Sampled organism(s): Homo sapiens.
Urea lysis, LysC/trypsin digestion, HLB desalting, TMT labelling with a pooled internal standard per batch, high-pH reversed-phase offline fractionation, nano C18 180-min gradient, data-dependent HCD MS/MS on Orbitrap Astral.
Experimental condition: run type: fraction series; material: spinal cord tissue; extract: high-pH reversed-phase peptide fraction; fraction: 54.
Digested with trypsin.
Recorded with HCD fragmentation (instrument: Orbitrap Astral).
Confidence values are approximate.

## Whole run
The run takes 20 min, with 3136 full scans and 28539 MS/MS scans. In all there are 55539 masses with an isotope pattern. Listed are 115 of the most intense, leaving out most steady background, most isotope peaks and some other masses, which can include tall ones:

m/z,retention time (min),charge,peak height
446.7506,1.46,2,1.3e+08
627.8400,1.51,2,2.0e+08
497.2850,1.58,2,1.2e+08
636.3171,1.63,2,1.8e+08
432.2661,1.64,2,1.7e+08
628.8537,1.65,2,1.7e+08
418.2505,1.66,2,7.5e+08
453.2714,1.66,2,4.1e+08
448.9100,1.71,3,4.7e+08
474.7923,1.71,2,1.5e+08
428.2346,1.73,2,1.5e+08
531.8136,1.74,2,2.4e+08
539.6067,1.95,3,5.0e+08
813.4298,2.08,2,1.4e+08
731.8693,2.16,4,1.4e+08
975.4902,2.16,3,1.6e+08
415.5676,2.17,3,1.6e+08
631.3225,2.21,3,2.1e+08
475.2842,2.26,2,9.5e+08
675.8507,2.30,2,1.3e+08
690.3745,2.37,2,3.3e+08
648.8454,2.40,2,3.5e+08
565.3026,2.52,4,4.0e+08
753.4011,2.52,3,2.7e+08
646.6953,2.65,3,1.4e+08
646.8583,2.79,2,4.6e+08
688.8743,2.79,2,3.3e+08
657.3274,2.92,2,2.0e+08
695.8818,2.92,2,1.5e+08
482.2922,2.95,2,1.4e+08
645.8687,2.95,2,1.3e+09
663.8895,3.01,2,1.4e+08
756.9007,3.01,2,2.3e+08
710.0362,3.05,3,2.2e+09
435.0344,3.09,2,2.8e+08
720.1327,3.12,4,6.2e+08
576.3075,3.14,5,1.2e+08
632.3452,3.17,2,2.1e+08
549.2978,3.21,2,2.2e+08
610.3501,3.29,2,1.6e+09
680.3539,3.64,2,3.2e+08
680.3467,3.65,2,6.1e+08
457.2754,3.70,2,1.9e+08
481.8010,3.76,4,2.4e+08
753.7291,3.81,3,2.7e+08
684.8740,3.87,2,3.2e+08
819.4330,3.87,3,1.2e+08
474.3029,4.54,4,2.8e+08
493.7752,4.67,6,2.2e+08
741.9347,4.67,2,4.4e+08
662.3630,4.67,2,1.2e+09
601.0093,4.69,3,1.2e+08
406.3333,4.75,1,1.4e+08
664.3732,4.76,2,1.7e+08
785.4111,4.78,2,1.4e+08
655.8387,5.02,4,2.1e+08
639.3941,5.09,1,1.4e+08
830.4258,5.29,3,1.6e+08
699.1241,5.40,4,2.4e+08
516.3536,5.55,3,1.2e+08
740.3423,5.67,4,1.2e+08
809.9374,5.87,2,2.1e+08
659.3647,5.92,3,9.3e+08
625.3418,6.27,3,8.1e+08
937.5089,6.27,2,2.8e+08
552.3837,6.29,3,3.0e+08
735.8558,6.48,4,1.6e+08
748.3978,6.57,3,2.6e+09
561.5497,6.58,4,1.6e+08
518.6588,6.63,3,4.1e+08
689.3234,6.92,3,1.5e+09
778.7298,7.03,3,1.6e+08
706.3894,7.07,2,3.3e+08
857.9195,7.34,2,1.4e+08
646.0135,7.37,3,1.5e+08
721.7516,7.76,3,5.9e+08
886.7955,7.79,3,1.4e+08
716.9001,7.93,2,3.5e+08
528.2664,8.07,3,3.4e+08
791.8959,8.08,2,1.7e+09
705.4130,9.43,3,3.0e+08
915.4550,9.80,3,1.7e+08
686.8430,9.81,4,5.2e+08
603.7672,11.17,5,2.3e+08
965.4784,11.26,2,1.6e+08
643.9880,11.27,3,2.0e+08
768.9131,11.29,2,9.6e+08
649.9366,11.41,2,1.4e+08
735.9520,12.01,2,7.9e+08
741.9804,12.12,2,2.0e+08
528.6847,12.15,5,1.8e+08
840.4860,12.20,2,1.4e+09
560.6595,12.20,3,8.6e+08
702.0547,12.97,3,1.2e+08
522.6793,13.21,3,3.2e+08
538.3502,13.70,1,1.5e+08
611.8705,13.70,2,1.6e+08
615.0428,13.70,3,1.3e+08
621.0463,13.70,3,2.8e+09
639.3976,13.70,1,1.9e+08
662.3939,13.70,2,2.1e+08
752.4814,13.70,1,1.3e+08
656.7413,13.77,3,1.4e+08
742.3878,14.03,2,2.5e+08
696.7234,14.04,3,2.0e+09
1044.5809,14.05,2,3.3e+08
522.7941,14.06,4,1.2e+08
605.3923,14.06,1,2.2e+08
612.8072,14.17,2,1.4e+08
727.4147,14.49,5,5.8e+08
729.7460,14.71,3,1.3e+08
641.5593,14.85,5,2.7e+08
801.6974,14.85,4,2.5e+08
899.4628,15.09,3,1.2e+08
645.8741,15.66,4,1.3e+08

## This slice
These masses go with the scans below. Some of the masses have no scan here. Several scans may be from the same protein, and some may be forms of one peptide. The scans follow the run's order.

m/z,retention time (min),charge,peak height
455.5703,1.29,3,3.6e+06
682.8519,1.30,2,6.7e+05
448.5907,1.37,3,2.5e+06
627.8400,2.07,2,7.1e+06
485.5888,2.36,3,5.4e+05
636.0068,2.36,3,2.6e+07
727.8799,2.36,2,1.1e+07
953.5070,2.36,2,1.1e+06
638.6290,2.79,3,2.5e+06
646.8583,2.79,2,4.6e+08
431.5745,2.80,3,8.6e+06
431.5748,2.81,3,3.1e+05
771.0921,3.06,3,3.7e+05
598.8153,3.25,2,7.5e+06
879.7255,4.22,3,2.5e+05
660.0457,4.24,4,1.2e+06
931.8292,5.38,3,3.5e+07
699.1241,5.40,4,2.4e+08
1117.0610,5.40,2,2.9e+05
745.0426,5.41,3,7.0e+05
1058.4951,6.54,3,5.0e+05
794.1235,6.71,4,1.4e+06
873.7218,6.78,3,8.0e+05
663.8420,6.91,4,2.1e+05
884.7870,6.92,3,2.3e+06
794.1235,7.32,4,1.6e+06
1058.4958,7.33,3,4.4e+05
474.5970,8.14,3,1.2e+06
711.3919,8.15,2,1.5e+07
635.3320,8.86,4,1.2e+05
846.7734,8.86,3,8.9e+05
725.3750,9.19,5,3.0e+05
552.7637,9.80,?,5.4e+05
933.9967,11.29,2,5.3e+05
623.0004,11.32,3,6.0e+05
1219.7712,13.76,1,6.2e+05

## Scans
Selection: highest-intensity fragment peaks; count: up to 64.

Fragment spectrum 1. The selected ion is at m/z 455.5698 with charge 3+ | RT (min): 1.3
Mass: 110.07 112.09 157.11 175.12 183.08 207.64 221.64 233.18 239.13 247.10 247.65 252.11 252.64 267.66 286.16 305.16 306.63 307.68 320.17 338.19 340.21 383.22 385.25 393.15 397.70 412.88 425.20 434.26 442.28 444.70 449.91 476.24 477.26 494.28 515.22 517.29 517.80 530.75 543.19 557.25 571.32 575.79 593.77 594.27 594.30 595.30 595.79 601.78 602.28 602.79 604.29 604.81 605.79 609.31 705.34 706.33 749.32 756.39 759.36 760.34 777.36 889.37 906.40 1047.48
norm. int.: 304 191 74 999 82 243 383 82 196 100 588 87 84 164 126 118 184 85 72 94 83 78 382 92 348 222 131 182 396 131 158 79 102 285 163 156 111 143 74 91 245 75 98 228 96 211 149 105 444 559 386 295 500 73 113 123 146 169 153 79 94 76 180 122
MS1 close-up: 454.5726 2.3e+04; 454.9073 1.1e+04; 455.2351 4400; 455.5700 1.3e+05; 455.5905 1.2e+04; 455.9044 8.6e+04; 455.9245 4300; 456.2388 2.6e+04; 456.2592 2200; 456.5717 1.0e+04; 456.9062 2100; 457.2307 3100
Annotation: {"H immonium": 110.07, "R-NH3 immonium": 112.09, "y1-H2O": 157.11, "y1": 175.12, "b1++": 221.64, "y3-NH3++": 239.13, "y3++": 247.65, "b2++": 286.16, "y4++": 305.16, "y6++": 397.70, "b1": 442.28, "y3-NH3": 477.26, "y3": 494.28, "b2": 571.32, "b7++": 595.79, "y4": 609.31, "y5-H2O": 705.34, "y5-NH3": 706.33, "b4": 756.39, "y6-NH3": 777.36, "y7-NH3": 906.40}
Proposed peptides:
1) [TMTpro]-HEANDYRR, probability 95%
From: Glial fibrillary acidic protein (GFAP, P14136)

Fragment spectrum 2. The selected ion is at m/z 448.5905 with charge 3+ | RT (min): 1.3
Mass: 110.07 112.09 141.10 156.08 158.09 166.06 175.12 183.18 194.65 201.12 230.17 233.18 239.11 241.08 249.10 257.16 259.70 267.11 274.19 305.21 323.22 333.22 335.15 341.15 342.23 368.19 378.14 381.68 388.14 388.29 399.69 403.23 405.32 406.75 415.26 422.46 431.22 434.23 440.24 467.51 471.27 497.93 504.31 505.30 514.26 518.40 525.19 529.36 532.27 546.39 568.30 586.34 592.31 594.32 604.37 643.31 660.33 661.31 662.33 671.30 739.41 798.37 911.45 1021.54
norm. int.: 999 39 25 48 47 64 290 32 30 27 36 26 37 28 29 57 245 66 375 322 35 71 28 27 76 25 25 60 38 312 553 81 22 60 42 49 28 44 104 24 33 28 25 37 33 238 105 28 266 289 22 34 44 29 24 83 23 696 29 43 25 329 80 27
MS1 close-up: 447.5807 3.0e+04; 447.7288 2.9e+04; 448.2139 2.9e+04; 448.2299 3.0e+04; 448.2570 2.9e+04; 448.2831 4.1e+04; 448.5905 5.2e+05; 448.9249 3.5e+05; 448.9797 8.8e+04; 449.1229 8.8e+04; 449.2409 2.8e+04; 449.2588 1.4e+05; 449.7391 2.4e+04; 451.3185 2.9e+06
Annotation: {"H immonium": 110.07, "R-NH3 immonium": 112.09, "y1-NH3": 158.09, "y1": 175.12, "int HE-CO": 239.11, "int HE-H2O": 249.10, "y2-NH3": 257.16, "int HE": 267.11, "y2": 274.19, "tag ion": 305.21, "b3-H2O++": 333.22, "b3++": 342.23, "int EEE": 388.14, "y6++": 399.69, "y3": 403.23, "a1": 405.32, "b4++": 406.75, "b5++": 471.27, "y4-H2O": 514.26, "a2": 518.40, "int HEEE": 525.19, "b2-NH3": 529.36, "y4": 532.27, "b2": 546.39, "y5-H2O": 643.31, "y5": 661.31, "y6": 798.37, "y7": 911.45}
Proposed peptides:
1) [TMTpro]-KIHEEEVR, probability 50%
2) K[TMTpro]IHEEEVR, probability 45%
From: Glial fibrillary acidic protein (GFAP, P14136)

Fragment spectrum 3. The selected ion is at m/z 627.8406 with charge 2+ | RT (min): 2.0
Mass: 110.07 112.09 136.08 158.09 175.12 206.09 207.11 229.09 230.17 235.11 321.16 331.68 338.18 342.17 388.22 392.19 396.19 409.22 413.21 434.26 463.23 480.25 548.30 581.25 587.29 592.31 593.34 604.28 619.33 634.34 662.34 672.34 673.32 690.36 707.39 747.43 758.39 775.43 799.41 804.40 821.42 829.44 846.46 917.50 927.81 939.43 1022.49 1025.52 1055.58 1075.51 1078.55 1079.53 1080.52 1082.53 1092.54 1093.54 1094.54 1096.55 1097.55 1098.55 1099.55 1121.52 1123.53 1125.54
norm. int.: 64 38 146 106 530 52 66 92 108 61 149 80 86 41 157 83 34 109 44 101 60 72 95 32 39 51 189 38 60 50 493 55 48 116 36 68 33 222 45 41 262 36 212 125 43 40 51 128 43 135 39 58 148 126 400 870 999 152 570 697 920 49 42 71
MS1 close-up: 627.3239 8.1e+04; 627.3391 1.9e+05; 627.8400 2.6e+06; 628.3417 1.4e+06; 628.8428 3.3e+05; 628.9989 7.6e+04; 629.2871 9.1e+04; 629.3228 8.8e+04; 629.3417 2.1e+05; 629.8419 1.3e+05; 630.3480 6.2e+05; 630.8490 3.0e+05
Annotation: {"R-NH3 immonium": 112.09, "Y immonium": 136.08, "y1-NH3": 158.09, "y1": 175.12, "y2-NH3": 321.16, "y2": 338.18, "int NNL": 342.17, "y3-NH3": 392.19, "y3": 409.22, "int NNLA": 413.21, "b1": 434.26, "y4-NH3": 463.23, "y4": 480.25, "b2": 548.30, "y5": 593.34, "p-NH3++": 619.33, "a3": 634.34, "b3": 662.34, "y6-NH3": 690.36, "y6": 707.39, "a4": 747.43, "b4-NH3": 758.39, "b4": 775.43, "y7-NH3": 804.40, "y7": 821.42, "b5-NH3": 829.44, "b5": 846.46, "b6": 917.50}
Proposed peptides:
1) [TMTpro]-ENNLAAYR, probability 99%
From: Glial fibrillary acidic protein (GFAP, P14136)

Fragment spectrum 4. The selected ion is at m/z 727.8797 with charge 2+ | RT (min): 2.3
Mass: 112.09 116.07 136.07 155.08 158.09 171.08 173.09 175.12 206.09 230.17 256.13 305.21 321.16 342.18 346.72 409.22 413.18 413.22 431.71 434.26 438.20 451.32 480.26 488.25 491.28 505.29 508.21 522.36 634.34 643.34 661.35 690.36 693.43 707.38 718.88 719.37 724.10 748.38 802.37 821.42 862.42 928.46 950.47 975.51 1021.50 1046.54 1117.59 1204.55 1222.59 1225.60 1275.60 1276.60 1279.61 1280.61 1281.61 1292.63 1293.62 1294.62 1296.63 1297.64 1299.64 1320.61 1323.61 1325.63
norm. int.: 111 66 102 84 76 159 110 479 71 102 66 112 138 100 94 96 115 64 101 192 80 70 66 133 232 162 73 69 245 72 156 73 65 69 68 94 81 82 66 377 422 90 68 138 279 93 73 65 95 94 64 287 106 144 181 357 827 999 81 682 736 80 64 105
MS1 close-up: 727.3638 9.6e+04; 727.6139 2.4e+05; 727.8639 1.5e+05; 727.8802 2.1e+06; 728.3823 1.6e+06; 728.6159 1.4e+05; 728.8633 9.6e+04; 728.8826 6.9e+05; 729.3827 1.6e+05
Relative to scan 3, this peptide measures about 200.08 Da heavier. The peaks in common include that scan's b1, y1, y3, y4, y6 and y7. Shifted by that mass: that scan's b2 to 748.38 (b4 here), b3 to 862.42 (b5 here), b4 to 975.51 (b6 here), b5 to 1046.54 (b7 here), b6 to 1117.59 (b8 here).
Annotation: {"R-NH3 immonium": 112.09, "Y immonium": 136.07, "y1-NH3": 158.09, "y1": 175.12, "tag ion": 305.21, "y2-NH3": 321.16, "int NNL": 342.18, "y3": 409.22, "int NNLA": 413.22, "b1": 434.26, "y4": 480.26, "b2": 505.29, "b3": 634.34, "y6-NH3": 690.36, "y6": 707.38, "p-H2O++": 718.88, "p-NH3++": 719.37, "b4": 748.38, "y7": 821.42, "b5": 862.42, "y8": 950.47, "b6": 975.51, "y9": 1021.50, "b7": 1046.54, "b8": 1117.59}
Proposed peptides:
1) [TMTpro]-EAENNLAAYR, probability 99%
From: Glial fibrillary acidic protein (GFAP, P14136)

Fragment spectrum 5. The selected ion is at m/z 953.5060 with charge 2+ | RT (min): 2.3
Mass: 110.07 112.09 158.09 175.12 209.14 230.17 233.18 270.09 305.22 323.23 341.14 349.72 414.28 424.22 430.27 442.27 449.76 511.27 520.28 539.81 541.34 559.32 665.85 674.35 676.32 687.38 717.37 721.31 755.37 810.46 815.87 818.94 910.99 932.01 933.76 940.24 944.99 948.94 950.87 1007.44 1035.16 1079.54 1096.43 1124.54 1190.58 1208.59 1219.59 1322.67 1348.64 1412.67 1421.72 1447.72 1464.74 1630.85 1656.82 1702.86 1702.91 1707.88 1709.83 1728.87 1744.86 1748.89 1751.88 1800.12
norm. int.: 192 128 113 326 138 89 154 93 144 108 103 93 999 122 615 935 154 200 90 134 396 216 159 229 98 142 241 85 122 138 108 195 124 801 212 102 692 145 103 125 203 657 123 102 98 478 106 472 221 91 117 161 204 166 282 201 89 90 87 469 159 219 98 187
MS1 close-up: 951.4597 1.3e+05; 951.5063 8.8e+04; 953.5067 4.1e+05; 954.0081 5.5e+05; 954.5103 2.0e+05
Annotation: {"H immonium": 110.07, "R-NH3 immonium": 112.09, "y1-NH3": 158.09, "y1": 175.12, "a1": 414.28, "y4": 430.27, "b1": 442.27, "b2": 541.34, "y5": 559.32, "b9-NH3++": 665.85, "b9++": 674.35, "p-NH3++": 944.99, "y12-NH3": 1348.64, "y13-NH3": 1447.72, "y13": 1464.74}
Proposed peptides:
1) [TMTpro]-HVREAASYQ[Deamidated]EALAR, probability 85%
From: Glial fibrillary acidic protein (GFAP, P14136)

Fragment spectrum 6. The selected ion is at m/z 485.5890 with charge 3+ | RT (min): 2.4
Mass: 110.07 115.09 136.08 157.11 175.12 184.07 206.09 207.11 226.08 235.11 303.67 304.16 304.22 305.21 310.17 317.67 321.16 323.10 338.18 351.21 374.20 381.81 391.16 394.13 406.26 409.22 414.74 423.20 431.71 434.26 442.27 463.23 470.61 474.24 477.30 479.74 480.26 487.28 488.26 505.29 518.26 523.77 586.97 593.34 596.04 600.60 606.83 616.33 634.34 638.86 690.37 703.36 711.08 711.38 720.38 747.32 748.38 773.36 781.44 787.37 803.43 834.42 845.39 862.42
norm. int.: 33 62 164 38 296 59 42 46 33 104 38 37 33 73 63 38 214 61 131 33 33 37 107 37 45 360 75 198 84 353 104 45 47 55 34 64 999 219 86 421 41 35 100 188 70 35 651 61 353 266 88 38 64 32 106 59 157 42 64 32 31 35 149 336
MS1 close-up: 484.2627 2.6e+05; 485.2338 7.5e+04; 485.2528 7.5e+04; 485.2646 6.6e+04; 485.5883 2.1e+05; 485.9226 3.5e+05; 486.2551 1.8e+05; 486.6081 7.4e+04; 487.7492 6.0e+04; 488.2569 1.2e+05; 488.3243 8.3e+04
The same neutral mass as scan 4, at another charge and at about the same time. Recurring here: scan 4's b1, b2, b3, b4, b5, y1, y3 and y4.
Annotation: {"Y immonium": 136.08, "y1-H2O": 157.11, "y1": 175.12, "int AY-CO": 207.11, "int AY": 235.11, "tag ion": 305.21, "y2-NH3": 321.16, "y2": 338.18, "a1": 406.26, "y3": 409.22, "b1": 434.26, "y4-NH3": 463.23, "a2": 477.30, "y4": 480.26, "b2-H2O": 487.28, "b2": 505.29, "y5": 593.34, "b3": 634.34, "a4": 720.38, "b4": 748.38, "a5": 834.42, "b5-NH3": 845.39, "b5": 862.42}
Proposed peptides:
1) [TMTpro]-EAENNLAAYR, probability 99%
From: Glial fibrillary acidic protein (GFAP, P14136)

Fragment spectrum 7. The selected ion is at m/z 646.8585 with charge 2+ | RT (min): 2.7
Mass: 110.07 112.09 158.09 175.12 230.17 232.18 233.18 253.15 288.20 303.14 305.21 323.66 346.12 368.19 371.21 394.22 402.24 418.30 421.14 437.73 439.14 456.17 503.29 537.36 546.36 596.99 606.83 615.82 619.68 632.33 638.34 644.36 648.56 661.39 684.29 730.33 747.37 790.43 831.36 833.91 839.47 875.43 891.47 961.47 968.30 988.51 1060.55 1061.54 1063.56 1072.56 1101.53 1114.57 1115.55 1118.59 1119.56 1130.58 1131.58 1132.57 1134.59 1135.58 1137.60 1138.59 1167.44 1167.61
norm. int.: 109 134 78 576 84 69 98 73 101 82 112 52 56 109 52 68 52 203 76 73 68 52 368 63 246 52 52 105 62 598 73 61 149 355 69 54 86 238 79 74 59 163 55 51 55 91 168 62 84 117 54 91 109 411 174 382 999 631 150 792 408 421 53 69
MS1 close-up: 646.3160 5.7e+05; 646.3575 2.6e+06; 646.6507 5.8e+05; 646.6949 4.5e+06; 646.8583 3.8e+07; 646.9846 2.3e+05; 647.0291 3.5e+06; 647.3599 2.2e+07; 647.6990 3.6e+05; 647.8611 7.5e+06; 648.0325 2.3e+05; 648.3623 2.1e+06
Annotation: {"R-NH3 immonium": 112.09, "y1-NH3": 158.09, "y1": 175.12, "y2": 288.20, "tag ion": 305.21, "int DET": 346.12, "y3": 402.24, "b1": 418.30, "y4": 503.29, "b2": 546.36, "y5": 632.33, "p-NH3++": 638.34, "b3-NH3": 644.36, "b3": 661.39, "y6-NH3": 730.33, "y6": 747.37, "b4": 790.43, "y7": 875.43, "b5": 891.47, "b6-NH3": 988.51, "b7": 1118.59}
Proposed peptides:
1) [TMTpro]-LQDETNLR, probability 99%
From: Glial fibrillary acidic protein (GFAP, P14136)

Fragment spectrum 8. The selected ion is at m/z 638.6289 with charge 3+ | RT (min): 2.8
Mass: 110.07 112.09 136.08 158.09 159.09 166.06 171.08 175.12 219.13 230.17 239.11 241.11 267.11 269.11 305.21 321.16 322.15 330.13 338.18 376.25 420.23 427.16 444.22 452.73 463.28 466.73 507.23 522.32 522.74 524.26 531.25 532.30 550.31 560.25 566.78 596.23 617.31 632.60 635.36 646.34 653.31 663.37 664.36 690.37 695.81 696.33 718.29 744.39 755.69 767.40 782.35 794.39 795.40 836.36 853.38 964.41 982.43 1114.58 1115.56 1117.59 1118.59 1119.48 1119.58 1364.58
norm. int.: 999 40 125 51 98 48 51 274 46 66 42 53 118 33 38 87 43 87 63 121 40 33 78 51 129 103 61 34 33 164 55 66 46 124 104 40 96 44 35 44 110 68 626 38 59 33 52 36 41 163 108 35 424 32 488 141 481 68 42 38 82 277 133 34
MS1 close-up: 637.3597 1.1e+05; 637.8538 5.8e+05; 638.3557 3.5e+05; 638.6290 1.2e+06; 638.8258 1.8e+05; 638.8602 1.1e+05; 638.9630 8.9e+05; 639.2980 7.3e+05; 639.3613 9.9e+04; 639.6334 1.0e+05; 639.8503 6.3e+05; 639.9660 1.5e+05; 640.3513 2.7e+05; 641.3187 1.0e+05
Annotation: {"H immonium": 110.07, "R-NH3 immonium": 112.09, "Y immonium": 136.08, "y1-NH3": 158.09, "W immonium": 159.09, "y1": 175.12, "int HE-CO": 239.11, "int MH-CO": 241.11, "int HE": 267.11, "int MH": 269.11, "tag ion": 305.21, "y2-NH3": 321.16, "int EAE": 330.13, "y2": 338.18, "b1": 376.25, "b2": 463.28, "b6++": 466.73, "y3-NH3": 507.23, "a3": 522.32, "b7-NH3++": 522.74, "y3": 524.26, "b7++": 531.25, "b3-H2O": 532.30, "b3": 550.31, "y8++": 560.25, "b8++": 566.78, "b4-H2O": 646.34, "y4": 653.31, "b4": 664.36, "b10++": 695.81, "a5": 767.40, "y5": 782.35, "b5": 795.40, "y6-NH3": 836.36, "y6": 853.38, "y7-H2O": 964.41, "y7": 982.43, "y8": 1119.48, "y10": 1364.58}
Proposed peptides:
1) [TMTpro]-ASSNMHEAEEWYR, probability 99%
From: Glial fibrillary acidic protein (GFAP, P14136)

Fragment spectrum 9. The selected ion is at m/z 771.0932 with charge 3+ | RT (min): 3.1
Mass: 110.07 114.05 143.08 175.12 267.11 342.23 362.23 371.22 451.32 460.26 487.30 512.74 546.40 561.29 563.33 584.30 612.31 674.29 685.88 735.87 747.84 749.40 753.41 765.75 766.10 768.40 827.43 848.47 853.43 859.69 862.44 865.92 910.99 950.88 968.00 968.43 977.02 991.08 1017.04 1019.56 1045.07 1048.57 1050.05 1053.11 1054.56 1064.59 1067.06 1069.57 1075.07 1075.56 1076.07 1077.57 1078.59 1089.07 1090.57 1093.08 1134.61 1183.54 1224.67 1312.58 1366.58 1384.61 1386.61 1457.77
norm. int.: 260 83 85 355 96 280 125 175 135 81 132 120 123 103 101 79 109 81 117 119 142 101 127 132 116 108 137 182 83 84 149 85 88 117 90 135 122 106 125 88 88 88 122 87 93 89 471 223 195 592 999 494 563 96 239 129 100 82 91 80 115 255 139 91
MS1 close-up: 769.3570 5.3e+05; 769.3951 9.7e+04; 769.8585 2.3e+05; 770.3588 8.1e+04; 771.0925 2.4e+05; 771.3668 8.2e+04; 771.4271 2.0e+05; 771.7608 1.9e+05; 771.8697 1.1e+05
Annotation: {"H immonium": 110.07, "y1": 175.12, "b3++": 342.23, "y4": 487.30, "b2": 546.40, "y11++": 685.88, "b11++": 848.47, "b13-H2O++": 968.00, "b13++": 977.02, "y10-NH3": 1224.67}
Proposed peptides:
1) K[TMTpro]IHEEEVRELQEQLAR, probability 65%
2) [TMTpro]-KIHEEEVRELQEQLAR, probability 10%
From: Glial fibrillary acidic protein (GFAP, P14136), if the peptide is right

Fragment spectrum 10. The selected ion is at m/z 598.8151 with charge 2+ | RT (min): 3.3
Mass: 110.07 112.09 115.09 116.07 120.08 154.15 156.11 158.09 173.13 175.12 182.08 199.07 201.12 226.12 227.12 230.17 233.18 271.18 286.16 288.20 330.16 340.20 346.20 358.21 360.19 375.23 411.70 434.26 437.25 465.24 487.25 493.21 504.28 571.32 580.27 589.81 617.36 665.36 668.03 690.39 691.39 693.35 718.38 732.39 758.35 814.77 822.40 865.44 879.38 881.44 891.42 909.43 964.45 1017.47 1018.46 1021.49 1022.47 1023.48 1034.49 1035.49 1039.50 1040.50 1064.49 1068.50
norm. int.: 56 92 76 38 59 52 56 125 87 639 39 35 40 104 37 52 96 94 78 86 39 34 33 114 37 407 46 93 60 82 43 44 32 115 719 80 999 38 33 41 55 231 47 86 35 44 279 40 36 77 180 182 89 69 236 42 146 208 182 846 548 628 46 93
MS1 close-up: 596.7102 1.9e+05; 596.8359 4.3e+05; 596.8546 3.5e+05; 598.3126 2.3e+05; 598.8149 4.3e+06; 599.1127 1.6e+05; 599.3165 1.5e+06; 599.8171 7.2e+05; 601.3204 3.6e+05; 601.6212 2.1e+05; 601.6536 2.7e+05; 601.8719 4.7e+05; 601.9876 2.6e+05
Annotation: {"R-NH3 immonium": 112.09, "y1-NH3": 158.09, "int SL-CO": 173.13, "y1": 175.12, "int SL": 201.12, "y2-NH3": 271.18, "y2": 288.20, "int LES": 330.16, "y3-NH3": 358.21, "y3": 375.23, "a1": 437.25, "b1": 465.24, "y4-NH3": 487.25, "y4": 504.28, "b2": 580.27, "p-H2O++": 589.81, "y5": 617.36, "a3": 665.36, "b3": 693.35, "y6": 732.39, "b4": 822.40, "a5": 881.44, "b5-H2O": 891.42, "b5": 909.43}
Proposed peptides:
1) [TMTpro]-C[Carbamidomethyl]DLESLR, probability 99%
From: Glial fibrillary acidic protein (GFAP, P14136)

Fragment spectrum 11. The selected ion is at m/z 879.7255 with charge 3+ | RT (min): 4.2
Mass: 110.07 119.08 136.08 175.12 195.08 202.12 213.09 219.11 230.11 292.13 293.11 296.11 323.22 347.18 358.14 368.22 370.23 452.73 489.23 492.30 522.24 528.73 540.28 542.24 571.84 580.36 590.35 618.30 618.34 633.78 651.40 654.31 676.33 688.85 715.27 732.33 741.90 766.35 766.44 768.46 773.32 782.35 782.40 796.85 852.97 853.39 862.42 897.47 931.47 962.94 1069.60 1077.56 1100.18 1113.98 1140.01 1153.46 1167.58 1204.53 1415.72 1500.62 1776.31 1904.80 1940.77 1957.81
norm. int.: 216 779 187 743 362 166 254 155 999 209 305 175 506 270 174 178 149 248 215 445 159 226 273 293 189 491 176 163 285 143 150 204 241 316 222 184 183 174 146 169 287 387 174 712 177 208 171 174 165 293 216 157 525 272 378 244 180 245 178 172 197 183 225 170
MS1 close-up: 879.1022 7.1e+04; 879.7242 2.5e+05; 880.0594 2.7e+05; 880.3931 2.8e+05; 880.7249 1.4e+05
Against scan 8, the neutral mass is about 723.29 Da heavier. Shared peaks include that scan's y1, y5 and y6.
Annotation: {"H immonium": 110.07, "Y immonium": 136.08, "y1": 175.12, "y5": 782.35, "y6": 853.39, "b5": 897.47, "y16": 1940.77}
Proposed peptides:
1) [TMTpro]-TQYEAMASSNMHEAEEWYR, probability 90%
From: Glial fibrillary acidic protein (GFAP, P14136)

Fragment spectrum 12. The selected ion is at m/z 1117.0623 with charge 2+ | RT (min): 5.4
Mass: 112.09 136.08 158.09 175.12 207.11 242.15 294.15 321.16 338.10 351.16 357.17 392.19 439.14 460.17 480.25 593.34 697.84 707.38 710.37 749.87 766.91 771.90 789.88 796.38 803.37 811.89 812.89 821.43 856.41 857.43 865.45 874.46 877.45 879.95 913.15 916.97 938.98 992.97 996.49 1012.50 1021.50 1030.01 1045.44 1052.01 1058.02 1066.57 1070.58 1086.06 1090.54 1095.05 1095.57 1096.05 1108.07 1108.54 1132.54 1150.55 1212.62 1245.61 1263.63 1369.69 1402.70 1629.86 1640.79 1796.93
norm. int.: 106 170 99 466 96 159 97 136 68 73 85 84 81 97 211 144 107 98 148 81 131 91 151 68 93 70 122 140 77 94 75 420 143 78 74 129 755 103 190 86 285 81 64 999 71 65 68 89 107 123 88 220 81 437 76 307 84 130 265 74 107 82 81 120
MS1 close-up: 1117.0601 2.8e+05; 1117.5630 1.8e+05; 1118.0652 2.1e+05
Compared with scan 6, this peptide measures about 778.36 Da heavier. The peaks in common include scan 6's y1, y4 and y5. Shifted by that mass: scan 6's b1 to 1212.62 (b10 here), b5 to 1640.79 (b14 here).
Annotation: {"R-NH3 immonium": 112.09, "Y immonium": 136.08, "y1-NH3": 158.09, "y1": 175.12, "b2": 242.15, "y2-NH3": 321.16, "b3": 357.17, "y3-NH3": 392.19, "int DETN": 460.17, "y4": 480.25, "y5": 593.34, "b12-H2O++": 697.84, "y6": 707.38, "y12++": 710.37, "y13++": 766.91, "b7-H2O": 796.38, "b14-H2O++": 811.89, "y7": 821.43, "y15-H2O++": 865.45, "y15++": 874.46, "b15++": 877.45, "y16++": 938.98, "y17++": 996.49, "y9": 1021.50, "b18++": 1030.01, "y18-NH3++": 1052.01, "p-H2O++": 1108.07, "p-NH3++": 1108.54, "y10-H2O": 1132.54, "y10": 1150.55, "b10": 1212.62, "y11-H2O": 1245.61, "y11": 1263.63, "y12-NH3": 1402.70, "b14": 1640.79}
Proposed peptides:
1) LQDETNLRLEAENNLAAYR, probability 99%
From: Glial fibrillary acidic protein (GFAP, P14136)

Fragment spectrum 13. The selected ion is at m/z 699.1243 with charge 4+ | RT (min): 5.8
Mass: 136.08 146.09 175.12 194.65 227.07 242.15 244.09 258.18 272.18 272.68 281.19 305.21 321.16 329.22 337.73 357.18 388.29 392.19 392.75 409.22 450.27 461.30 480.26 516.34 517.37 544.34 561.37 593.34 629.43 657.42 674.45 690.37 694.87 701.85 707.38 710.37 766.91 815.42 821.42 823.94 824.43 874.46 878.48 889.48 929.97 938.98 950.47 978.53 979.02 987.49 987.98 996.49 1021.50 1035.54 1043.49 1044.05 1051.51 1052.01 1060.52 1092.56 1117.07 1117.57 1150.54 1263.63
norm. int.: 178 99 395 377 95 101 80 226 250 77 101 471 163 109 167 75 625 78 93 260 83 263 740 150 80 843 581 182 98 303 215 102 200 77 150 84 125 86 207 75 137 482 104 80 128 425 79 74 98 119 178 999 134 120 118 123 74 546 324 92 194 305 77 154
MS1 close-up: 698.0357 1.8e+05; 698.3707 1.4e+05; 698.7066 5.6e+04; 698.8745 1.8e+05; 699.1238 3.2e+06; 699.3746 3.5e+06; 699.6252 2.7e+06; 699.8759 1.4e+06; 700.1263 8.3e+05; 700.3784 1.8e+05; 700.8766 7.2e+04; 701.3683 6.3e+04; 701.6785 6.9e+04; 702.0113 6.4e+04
Compared with scan 12, this peptide measures about 560.36 Da heavier. The peaks in common include scan 12's y9, y10, y11, y12++, y13++, y15++, y16++ and y17++.
Annotation: {"Y immonium": 136.08, "y1": 175.12, "int LQ": 242.15, "int QD": 244.09, "b2-H2O++": 272.18, "b2-NH3++": 272.68, "b2++": 281.19, "tag ion": 305.21, "y2-NH3": 321.16, "b3-NH3++": 329.22, "b3++": 337.73, "int LQD": 357.18, "y3-NH3": 392.19, "b4-H2O++": 392.75, "y3": 409.22, "b5-H2O++": 450.27, "y4": 480.26, "b2-NH3": 544.34, "b2": 561.37, "y5": 593.34, "b3-NH3": 657.42, "b3": 674.45, "p-NH3++++": 694.87, "y12-NH3++": 701.85, "y6": 707.38, "y12++": 710.37, "y13++": 766.91, "y14-NH3++": 815.42, "y7": 821.42, "y14++": 823.94, "y14++ 13C": 824.43, "y15++": 874.46, "b12-NH3++": 878.48, "y16-H2O++": 929.97, "y16++": 938.98, "y8": 950.47, "b14-NH3++": 978.53, "y17-H2O++": 987.49, "y17-NH3++": 987.98, "y17++": 996.49, "y9": 1021.50, "b15-NH3++": 1035.54, "b15++": 1044.05, "y18-H2O++": 1051.51, "y18-NH3++": 1052.01, "y18++": 1060.52, "b16-NH3++": 1092.56, "y19++": 1117.07, "y19++ 13C": 1117.57, "y10": 1150.54, "y11": 1263.63}
Proposed peptides:
1) QK[TMTpro]LQDETNLRLEAENNLAAYR, probability 99%
From: Glial fibrillary acidic protein (GFAP, P14136)

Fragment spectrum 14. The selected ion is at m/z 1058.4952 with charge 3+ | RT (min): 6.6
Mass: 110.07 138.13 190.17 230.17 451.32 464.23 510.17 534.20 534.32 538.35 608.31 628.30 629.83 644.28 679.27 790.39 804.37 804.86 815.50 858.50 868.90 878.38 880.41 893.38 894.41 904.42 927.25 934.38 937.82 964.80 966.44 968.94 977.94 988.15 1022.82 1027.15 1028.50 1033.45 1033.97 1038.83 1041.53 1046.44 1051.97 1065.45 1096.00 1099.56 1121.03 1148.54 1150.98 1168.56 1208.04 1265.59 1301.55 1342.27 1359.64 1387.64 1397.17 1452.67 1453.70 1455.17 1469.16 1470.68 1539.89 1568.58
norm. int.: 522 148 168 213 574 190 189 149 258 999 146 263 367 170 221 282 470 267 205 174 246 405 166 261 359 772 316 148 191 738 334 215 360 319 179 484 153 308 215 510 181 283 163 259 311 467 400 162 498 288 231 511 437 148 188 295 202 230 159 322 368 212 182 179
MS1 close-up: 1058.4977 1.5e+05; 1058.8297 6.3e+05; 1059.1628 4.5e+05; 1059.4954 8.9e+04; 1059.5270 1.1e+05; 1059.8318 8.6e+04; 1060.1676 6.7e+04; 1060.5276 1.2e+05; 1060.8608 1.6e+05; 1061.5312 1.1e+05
Annotation: {"H immonium": 110.07, "y1": 451.32, "b2": 534.32, "y2": 538.35, "b6": 1028.50, "b7": 1099.56, "b8-H2O": 1168.56}
Proposed peptides:
1) [TMTpro]-TQYEAMASSN[Deamidated]M[Oxidation]HEAEEWYRSK[TMTpro], probability 40%
2) [TMTpro]-TQYEAMASSNM[Oxidation]HEAEEWYRSK[TMTpro] via the M+1 peak, probability 15%
From: Glial fibrillary acidic protein (GFAP, P14136), if the peptide is right

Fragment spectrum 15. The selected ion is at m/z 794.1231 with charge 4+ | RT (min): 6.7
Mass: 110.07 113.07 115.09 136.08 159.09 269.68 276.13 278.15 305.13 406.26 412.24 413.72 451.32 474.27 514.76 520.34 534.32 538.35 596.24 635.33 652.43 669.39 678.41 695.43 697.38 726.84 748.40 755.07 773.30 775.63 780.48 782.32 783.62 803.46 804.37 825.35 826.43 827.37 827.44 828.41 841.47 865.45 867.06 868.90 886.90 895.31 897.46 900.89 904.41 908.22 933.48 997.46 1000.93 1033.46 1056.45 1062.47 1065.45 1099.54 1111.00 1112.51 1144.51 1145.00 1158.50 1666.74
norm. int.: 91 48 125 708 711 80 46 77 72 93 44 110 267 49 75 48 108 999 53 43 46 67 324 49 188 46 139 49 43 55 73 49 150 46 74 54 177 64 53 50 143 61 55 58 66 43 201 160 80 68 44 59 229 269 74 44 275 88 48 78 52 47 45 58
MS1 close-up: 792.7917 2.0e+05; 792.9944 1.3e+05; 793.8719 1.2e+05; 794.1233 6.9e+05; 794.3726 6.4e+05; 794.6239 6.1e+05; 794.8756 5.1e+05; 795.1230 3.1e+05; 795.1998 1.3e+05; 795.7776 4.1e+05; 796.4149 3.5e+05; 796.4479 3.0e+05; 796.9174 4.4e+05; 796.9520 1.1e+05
Annotation: {"H immonium": 110.07, "Y immonium": 136.08, "W immonium": 159.09, "y2++": 269.68, "b1": 406.26, "y1": 451.32, "y2-H2O": 520.34, "b2": 534.32, "y2": 538.35, "a3": 669.39, "b3": 697.38, "b4": 826.43, "b12-H2O++": 827.37, "b5": 897.46, "b13++": 900.89, "b15++": 1000.93, "b16-H2O++": 1056.45, "b16++": 1065.45, "b7": 1099.54, "b17++": 1158.50}
Proposed peptides:
1) [TMTpro]-TQYEAMASSNM[Oxidation]HEAEEWYRSK[TMTpro] via the M+1 peak, probability 70%
2) [TMTpro]-TQYEAMASSN[Deamidated]M[Oxidation]HEAEEWYRSK[TMTpro], probability 15%
From: Glial fibrillary acidic protein (GFAP, P14136)

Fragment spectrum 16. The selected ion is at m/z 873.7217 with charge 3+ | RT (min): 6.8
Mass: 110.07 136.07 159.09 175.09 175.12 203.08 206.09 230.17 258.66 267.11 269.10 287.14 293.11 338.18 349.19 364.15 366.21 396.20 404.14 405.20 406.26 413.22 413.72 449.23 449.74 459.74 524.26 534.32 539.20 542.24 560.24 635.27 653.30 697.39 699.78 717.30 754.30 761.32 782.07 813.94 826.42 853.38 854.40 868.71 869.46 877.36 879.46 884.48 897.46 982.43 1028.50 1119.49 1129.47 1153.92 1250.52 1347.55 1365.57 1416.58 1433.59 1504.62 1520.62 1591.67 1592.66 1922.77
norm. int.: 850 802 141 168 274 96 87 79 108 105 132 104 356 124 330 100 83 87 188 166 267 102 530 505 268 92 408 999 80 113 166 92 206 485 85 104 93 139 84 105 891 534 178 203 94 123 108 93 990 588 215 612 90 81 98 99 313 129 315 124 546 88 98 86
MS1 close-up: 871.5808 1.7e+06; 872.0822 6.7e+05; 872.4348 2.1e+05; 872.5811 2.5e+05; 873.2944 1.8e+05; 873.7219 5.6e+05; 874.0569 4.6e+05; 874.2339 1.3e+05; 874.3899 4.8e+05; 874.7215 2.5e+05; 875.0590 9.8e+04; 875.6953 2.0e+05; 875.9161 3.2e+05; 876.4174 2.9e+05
Compared with scan 11, this peptide measures about 18.01 Da lighter. The peaks in common include scan 11's b5, y1 and y6. Shifted by that mass: scan 11's y16 to 1922.77.
Annotation: {"H immonium": 110.07, "Y immonium": 136.07, "W immonium": 159.09, "int AM-CO": 175.09, "y1": 175.12, "int AM": 203.08, "int HE": 267.11, "int MH": 269.10, "int YE": 293.11, "y2": 338.18, "b1": 406.26, "y3": 524.26, "b2": 534.32, "y8++": 560.24, "y4": 653.30, "b3": 697.39, "y11++": 717.30, "b4": 826.42, "y6": 853.38, "a5": 869.46, "b5-H2O": 879.46, "b5": 897.46, "y7": 982.43, "b6": 1028.50, "y8": 1119.49, "y9": 1250.52, "y10-NH3": 1347.55, "y11-NH3": 1416.58, "y11": 1433.59, "y12": 1520.62, "y13": 1591.67, "y13 13C": 1592.66, "y16": 1922.77}
Proposed peptides:
1) [TMTpro]-TQYEAMASS[Dehydrated]NMHEAEEWYR, probability 90%
From: Glial fibrillary acidic protein (GFAP, P14136)

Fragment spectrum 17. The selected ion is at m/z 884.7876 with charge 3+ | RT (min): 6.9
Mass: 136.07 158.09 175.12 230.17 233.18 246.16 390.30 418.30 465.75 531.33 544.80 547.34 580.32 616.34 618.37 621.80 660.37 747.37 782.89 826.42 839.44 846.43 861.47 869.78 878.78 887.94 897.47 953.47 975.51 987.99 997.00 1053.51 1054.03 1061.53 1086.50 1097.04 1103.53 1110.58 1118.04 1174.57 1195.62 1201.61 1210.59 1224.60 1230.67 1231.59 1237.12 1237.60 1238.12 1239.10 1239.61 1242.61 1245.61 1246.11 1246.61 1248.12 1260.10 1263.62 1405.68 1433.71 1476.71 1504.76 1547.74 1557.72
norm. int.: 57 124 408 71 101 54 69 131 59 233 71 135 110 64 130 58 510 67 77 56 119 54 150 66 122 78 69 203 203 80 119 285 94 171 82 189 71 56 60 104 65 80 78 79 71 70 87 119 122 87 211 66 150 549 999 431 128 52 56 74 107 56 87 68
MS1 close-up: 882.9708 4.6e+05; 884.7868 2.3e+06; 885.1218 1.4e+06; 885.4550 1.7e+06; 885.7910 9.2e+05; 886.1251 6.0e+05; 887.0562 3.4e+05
Annotation: {"Y immonium": 136.07, "y1-NH3": 158.09, "y1": 175.12, "y2": 246.16, "a1": 390.30, "b1": 418.30, "y5": 531.33, "b2": 547.34, "b3": 618.37, "y11-NH3++": 621.80, "y6": 660.37, "y13++": 747.37, "y14++": 782.89, "b12++": 839.44, "y8": 846.43, "b5": 861.47, "p-H2O+++": 878.78, "y16-NH3++": 887.94, "y17++": 953.47, "b6": 975.51, "b15-H2O++": 987.99, "b15++": 997.00, "y19++": 1053.51, "b16++": 1061.53, "y10-NH3": 1086.50, "b17++": 1097.04, "y10": 1103.53, "y20++": 1118.04, "b19-NH3++": 1195.62, "b9": 1230.67, "b20++": 1239.61, "y11-NH3": 1242.61, "y12-NH3": 1405.68, "y13-NH3": 1476.71, "y14-NH3": 1547.74}
Proposed peptides:
1) [TMTpro]-LEAENNLAAYRQEADEATLAR, probability 99%
From: Glial fibrillary acidic protein (GFAP, P14136)

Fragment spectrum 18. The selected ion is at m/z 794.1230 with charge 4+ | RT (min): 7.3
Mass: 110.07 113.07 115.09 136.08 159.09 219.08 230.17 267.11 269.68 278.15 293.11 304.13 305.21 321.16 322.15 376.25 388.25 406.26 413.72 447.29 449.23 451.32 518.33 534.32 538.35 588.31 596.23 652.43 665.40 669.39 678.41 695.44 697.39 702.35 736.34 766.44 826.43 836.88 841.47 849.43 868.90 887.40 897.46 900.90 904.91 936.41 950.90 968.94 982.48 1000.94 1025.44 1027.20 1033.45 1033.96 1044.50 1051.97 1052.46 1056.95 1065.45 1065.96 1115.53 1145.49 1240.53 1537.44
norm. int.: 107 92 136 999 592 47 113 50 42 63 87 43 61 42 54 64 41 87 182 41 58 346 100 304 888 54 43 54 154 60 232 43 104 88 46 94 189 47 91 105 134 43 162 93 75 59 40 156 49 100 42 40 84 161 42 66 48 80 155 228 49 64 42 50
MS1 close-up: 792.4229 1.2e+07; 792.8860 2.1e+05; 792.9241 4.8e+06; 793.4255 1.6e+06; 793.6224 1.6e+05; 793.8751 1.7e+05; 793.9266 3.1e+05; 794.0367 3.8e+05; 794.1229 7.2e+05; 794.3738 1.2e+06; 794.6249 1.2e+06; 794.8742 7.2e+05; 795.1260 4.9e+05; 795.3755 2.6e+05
Against scan 16, the neutral mass is about 554.32 Da heavier. Shared peaks include that scan's b1, b2, b3, b4 and b5.
Annotation: {"H immonium": 110.07, "Y immonium": 136.08, "W immonium": 159.09, "int AM[Oxidation]": 219.08, "int HE": 267.11, "y2++": 269.68, "int YE": 293.11, "tag ion": 305.21, "int YR[Deamidated]": 321.16, "b1": 406.26, "y1": 451.32, "b2": 534.32, "y2": 538.35, "a3": 669.39, "y3-NH3": 678.41, "y3": 695.44, "b3": 697.39, "b4": 826.43, "y4-NH3": 841.47, "b5": 897.46, "b13++": 900.90, "b14++": 936.41, "b15++": 1000.94, "b6": 1044.50, "b16-NH3++": 1056.95, "b16++": 1065.45, "b16++ 13C": 1065.96, "b7": 1115.53}
Proposed peptides:
1) [TMTpro]-TQYEAM[Oxidation]ASSNMHEAEEWYR[Deamidated]SK[TMTpro], probability 99%
From: Glial fibrillary acidic protein (GFAP, P14136)

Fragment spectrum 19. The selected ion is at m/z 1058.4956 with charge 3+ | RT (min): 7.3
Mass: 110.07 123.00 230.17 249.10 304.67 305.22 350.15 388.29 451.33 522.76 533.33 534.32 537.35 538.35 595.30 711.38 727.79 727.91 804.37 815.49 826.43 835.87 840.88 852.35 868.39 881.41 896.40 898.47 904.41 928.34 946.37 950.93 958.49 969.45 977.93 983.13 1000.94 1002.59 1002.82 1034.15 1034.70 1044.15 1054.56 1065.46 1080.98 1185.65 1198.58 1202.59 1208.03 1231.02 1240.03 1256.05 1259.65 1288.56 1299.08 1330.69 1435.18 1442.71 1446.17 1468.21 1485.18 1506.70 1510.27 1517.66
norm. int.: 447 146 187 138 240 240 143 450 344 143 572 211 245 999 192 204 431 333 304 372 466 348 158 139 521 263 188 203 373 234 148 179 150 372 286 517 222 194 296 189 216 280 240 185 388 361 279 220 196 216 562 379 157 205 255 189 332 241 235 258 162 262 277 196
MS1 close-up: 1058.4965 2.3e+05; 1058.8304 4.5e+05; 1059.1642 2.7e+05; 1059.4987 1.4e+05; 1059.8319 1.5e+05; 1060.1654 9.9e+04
Annotation: {"H immonium": 110.07, "y1": 451.33, "b2": 534.32, "y2": 538.35, "b4": 826.43, "b8": 1202.59, "b11-H2O": 1517.66}
Proposed peptides:
1) [TMTpro]-TQYEAM[Oxidation]ASSN[Deamidated]MHEAEEWYRSK[TMTpro], probability 30%
2) [TMTpro]-TQYEAM[Oxidation]ASSNMHEAEEWYRSK[TMTpro] via the M+1 peak, probability 15%
From: Glial fibrillary acidic protein (GFAP, P14136), if the peptide is right

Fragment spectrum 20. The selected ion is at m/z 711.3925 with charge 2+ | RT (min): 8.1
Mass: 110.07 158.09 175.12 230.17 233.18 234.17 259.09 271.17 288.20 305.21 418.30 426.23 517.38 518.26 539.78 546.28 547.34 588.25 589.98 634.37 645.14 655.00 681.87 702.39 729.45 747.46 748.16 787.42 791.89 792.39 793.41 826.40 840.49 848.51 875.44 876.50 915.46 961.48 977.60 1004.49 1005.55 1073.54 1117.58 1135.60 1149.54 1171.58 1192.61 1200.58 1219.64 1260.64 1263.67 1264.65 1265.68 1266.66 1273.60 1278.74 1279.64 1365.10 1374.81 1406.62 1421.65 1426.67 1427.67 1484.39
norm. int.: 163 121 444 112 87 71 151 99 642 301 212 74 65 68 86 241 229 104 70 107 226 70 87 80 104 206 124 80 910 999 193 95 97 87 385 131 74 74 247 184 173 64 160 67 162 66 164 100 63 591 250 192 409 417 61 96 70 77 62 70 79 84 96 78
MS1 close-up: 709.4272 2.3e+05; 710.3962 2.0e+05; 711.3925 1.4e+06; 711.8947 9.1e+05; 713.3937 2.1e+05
Annotation: {"y1-NH3": 158.09, "y1": 175.12, "y2-NH3": 271.17, "y2": 288.20, "tag ion": 305.21, "b1": 418.30, "y4": 546.28, "b2": 547.34, "b3": 634.37, "p-H2O++": 702.39, "b4-H2O": 729.45, "b4": 747.46, "a5": 848.51, "y7": 875.44, "b5": 876.50, "y8": 1004.49, "b6": 1005.55}
Proposed peptides:
1) [TMTpro]-IESLEEEIR, probability 99%
From: Glial fibrillary acidic protein (GFAP, P14136)

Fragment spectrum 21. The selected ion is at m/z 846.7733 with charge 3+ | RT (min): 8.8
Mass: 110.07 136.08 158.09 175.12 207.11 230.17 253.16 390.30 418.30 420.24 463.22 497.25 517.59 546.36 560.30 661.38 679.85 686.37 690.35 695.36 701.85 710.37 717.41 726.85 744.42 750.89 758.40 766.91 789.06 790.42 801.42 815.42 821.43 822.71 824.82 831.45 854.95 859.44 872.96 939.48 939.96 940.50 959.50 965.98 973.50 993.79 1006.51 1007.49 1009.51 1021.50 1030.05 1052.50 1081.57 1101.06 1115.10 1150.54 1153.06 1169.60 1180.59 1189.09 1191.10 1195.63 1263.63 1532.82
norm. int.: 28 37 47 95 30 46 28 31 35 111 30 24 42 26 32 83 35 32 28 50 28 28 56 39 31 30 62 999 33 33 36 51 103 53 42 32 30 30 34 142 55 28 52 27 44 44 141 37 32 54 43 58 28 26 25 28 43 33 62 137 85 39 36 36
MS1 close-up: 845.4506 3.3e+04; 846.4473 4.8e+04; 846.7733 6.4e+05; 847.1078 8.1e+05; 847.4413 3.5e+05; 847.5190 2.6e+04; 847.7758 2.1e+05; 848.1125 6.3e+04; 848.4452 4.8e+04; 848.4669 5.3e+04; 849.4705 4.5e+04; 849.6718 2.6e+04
Compared with scan 12, this peptide measures about 305.19 Da heavier. Shared peaks include that scan's y1, y7, y9, y10, y11, y12++ and y13++. Moved by the same mass, divided by the ion's charge: that scan's b15++ to 1030.05.
Annotation: {"Y immonium": 136.08, "y1-NH3": 158.09, "y1": 175.12, "a1": 390.30, "b1": 418.30, "y4-NH3": 463.22, "b2": 546.36, "b3": 661.38, "b9-NH3++": 686.37, "y6-NH3": 690.35, "y12-NH3++": 701.85, "y12++": 710.37, "b10-NH3++": 750.89, "y13-NH3++": 758.40, "y13++": 766.91, "b4": 790.42, "y14-H2O++": 815.42, "y7": 821.43, "b12++": 859.44, "y16++": 939.48, "b14++": 973.50, "b6": 1006.51, "y9": 1021.50, "b15++": 1030.05, "y18-NH3++": 1052.50, "b17++": 1101.06, "y10": 1150.54, "y11": 1263.63, "y13": 1532.82}
Proposed peptides:
1) [TMTpro]-LQDETN[Deamidated]LRLEAENNLAAYR, probability 99%
From: Glial fibrillary acidic protein (GFAP, P14136)

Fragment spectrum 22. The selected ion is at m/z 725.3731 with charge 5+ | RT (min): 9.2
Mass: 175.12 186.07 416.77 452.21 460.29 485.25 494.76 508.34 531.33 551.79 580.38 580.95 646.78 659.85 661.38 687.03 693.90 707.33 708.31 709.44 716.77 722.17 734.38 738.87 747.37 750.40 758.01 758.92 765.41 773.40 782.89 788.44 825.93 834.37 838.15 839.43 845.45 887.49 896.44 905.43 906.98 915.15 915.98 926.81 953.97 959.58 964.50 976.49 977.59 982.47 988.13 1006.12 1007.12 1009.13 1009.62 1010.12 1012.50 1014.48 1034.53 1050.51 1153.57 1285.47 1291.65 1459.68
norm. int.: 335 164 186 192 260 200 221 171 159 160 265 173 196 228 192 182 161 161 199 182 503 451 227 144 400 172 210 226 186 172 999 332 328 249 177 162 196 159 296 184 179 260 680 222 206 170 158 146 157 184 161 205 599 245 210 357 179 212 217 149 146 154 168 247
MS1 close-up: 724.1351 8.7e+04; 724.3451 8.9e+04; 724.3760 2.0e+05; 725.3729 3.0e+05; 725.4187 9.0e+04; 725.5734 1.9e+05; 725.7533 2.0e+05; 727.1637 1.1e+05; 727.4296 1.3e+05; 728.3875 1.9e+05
Annotation: {"y1": 175.12, "y4": 460.29, "y5": 531.33, "b3": 661.38, "y13-NH3++": 738.87, "y13++": 747.37, "b10-NH3++": 750.40, "b10++": 758.92, "b4-NH3": 773.40, "y14++": 782.89, "y15++": 839.43, "y16++": 896.44, "b13-H2O++": 906.98, "b13++": 915.98, "b14-NH3++": 964.50}
Proposed peptides:
1) [TMTpro]-LQDETNLRLEAENNLAAYRQEADEATLAR via the M+1 peak, probability 90%
From: Glial fibrillary acidic protein (GFAP, P14136)

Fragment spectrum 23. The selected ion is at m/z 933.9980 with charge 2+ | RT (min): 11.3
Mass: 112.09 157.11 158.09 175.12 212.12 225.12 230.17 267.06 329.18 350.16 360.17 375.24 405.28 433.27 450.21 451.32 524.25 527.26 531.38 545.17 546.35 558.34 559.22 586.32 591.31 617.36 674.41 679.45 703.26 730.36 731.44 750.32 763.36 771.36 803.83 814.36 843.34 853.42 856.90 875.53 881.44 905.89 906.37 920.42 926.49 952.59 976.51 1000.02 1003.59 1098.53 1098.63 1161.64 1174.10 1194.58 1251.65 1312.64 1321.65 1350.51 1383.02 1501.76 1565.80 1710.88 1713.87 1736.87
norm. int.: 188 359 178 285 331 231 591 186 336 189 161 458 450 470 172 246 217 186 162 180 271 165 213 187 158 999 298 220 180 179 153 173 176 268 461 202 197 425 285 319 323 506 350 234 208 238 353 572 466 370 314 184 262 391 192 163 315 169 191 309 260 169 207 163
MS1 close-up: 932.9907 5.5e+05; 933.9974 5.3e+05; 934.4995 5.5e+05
Compared with scan 10, the neutral mass is about 670.37 Da heavier. Recurring here: scan 10's y1, y3 and y5.
Annotation: {"R-NH3 immonium": 112.09, "y1-NH3": 158.09, "y1": 175.12, "int LQS": 329.18, "y3": 375.24, "a1": 405.28, "b1": 433.27, "b2": 546.35, "y5": 617.36, "b3": 674.41, "y11": 1321.65}
Proposed peptides:
1) [TMTpro]-QLQSLTC[Carbamidomethyl]DLESLR, probability 99%
From: Glial fibrillary acidic protein (GFAP, P14136)

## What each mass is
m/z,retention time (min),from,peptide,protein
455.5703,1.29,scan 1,[TMTpro]-HEANDYRR,GFAP
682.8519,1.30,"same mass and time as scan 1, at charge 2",[TMTpro]-HEANDYRR,GFAP
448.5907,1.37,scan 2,[TMTpro]-KIHEEEVR (site uncertain),GFAP
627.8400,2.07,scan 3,[TMTpro]-ENNLAAYR,GFAP
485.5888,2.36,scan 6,[TMTpro]-EAENNLAAYR,GFAP
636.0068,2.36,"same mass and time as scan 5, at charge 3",[TMTpro]-HVREAASYQ[Deamidated]EALAR,GFAP
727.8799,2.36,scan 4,[TMTpro]-EAENNLAAYR,GFAP
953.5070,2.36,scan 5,[TMTpro]-HVREAASYQ[Deamidated]EALAR,GFAP
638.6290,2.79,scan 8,[TMTpro]-ASSNMHEAEEWYR,GFAP
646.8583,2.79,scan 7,[TMTpro]-LQDETNLR,GFAP
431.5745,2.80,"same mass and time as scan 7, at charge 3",[TMTpro]-LQDETNLR,GFAP
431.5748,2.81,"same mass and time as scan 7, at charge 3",[TMTpro]-LQDETNLR,GFAP
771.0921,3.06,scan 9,K[TMTpro]IHEEEVRELQEQLAR (uncertain),"GFAP, if the peptide is right"
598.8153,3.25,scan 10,[TMTpro]-C[Carbamidomethyl]DLESLR,GFAP
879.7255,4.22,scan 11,[TMTpro]-TQYEAMASSNMHEAEEWYR,GFAP
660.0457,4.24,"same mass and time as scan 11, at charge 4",[TMTpro]-TQYEAMASSNMHEAEEWYR,GFAP
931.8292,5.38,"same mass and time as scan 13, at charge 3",QK[TMTpro]LQDETNLRLEAENNLAAYR,GFAP
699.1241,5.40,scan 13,QK[TMTpro]LQDETNLRLEAENNLAAYR,GFAP
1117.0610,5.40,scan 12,LQDETNLRLEAENNLAAYR,GFAP
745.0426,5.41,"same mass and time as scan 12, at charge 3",LQDETNLRLEAENNLAAYR,GFAP
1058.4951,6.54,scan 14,[TMTpro]-TQYEAMASSN[Deamidated]M[Oxidation]HEAEEWYRSK[TMTpro] (only a guess),"GFAP, if the peptide is right"
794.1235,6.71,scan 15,[TMTpro]-TQYEAMASSNM[Oxidation]HEAEEWYRSK[TMTpro] via the M+1 peak (uncertain),GFAP
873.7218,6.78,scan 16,[TMTpro]-TQYEAMASS[Dehydrated]NMHEAEEWYR,GFAP
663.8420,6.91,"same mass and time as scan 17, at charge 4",[TMTpro]-LEAENNLAAYRQEADEATLAR,GFAP
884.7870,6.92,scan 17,[TMTpro]-LEAENNLAAYRQEADEATLAR,GFAP
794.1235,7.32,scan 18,[TMTpro]-TQYEAM[Oxidation]ASSNMHEAEEWYR[Deamidated]SK[TMTpro],GFAP
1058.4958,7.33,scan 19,[TMTpro]-TQYEAM[Oxidation]ASSN[Deamidated]MHEAEEWYRSK[TMTpro] (only a guess),"GFAP, if the peptide is right"
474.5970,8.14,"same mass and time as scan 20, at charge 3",[TMTpro]-IESLEEEIR,GFAP
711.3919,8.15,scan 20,[TMTpro]-IESLEEEIR,GFAP
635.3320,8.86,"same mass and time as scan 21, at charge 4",[TMTpro]-LQDETN[Deamidated]LRLEAENNLAAYR,GFAP
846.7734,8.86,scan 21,[TMTpro]-LQDETN[Deamidated]LRLEAENNLAAYR,GFAP
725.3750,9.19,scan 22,[TMTpro]-LQDETNLRLEAENNLAAYRQEADEATLAR via the M+1 peak,GFAP
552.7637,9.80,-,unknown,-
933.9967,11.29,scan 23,[TMTpro]-QLQSLTC[Carbamidomethyl]DLESLR,GFAP
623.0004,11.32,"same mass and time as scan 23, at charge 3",[TMTpro]-QLQSLTC[Carbamidomethyl]DLESLR,GFAP
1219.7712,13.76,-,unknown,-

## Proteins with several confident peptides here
- Scans 1, 2, 3, 4, 5, 6, 7, 8, 10, 11, 12, 13, 15, 16, 17, 18, 20, 21, 22 and 23: 16 peptides of Glial fibrillary acidic protein (GFAP, P14136). These scans cover residues 153-183, 190-198, 202-209, 240-260, 280-300 and 317-330 of its 432 residues. Scans 9, 14 and 19 may belong here too.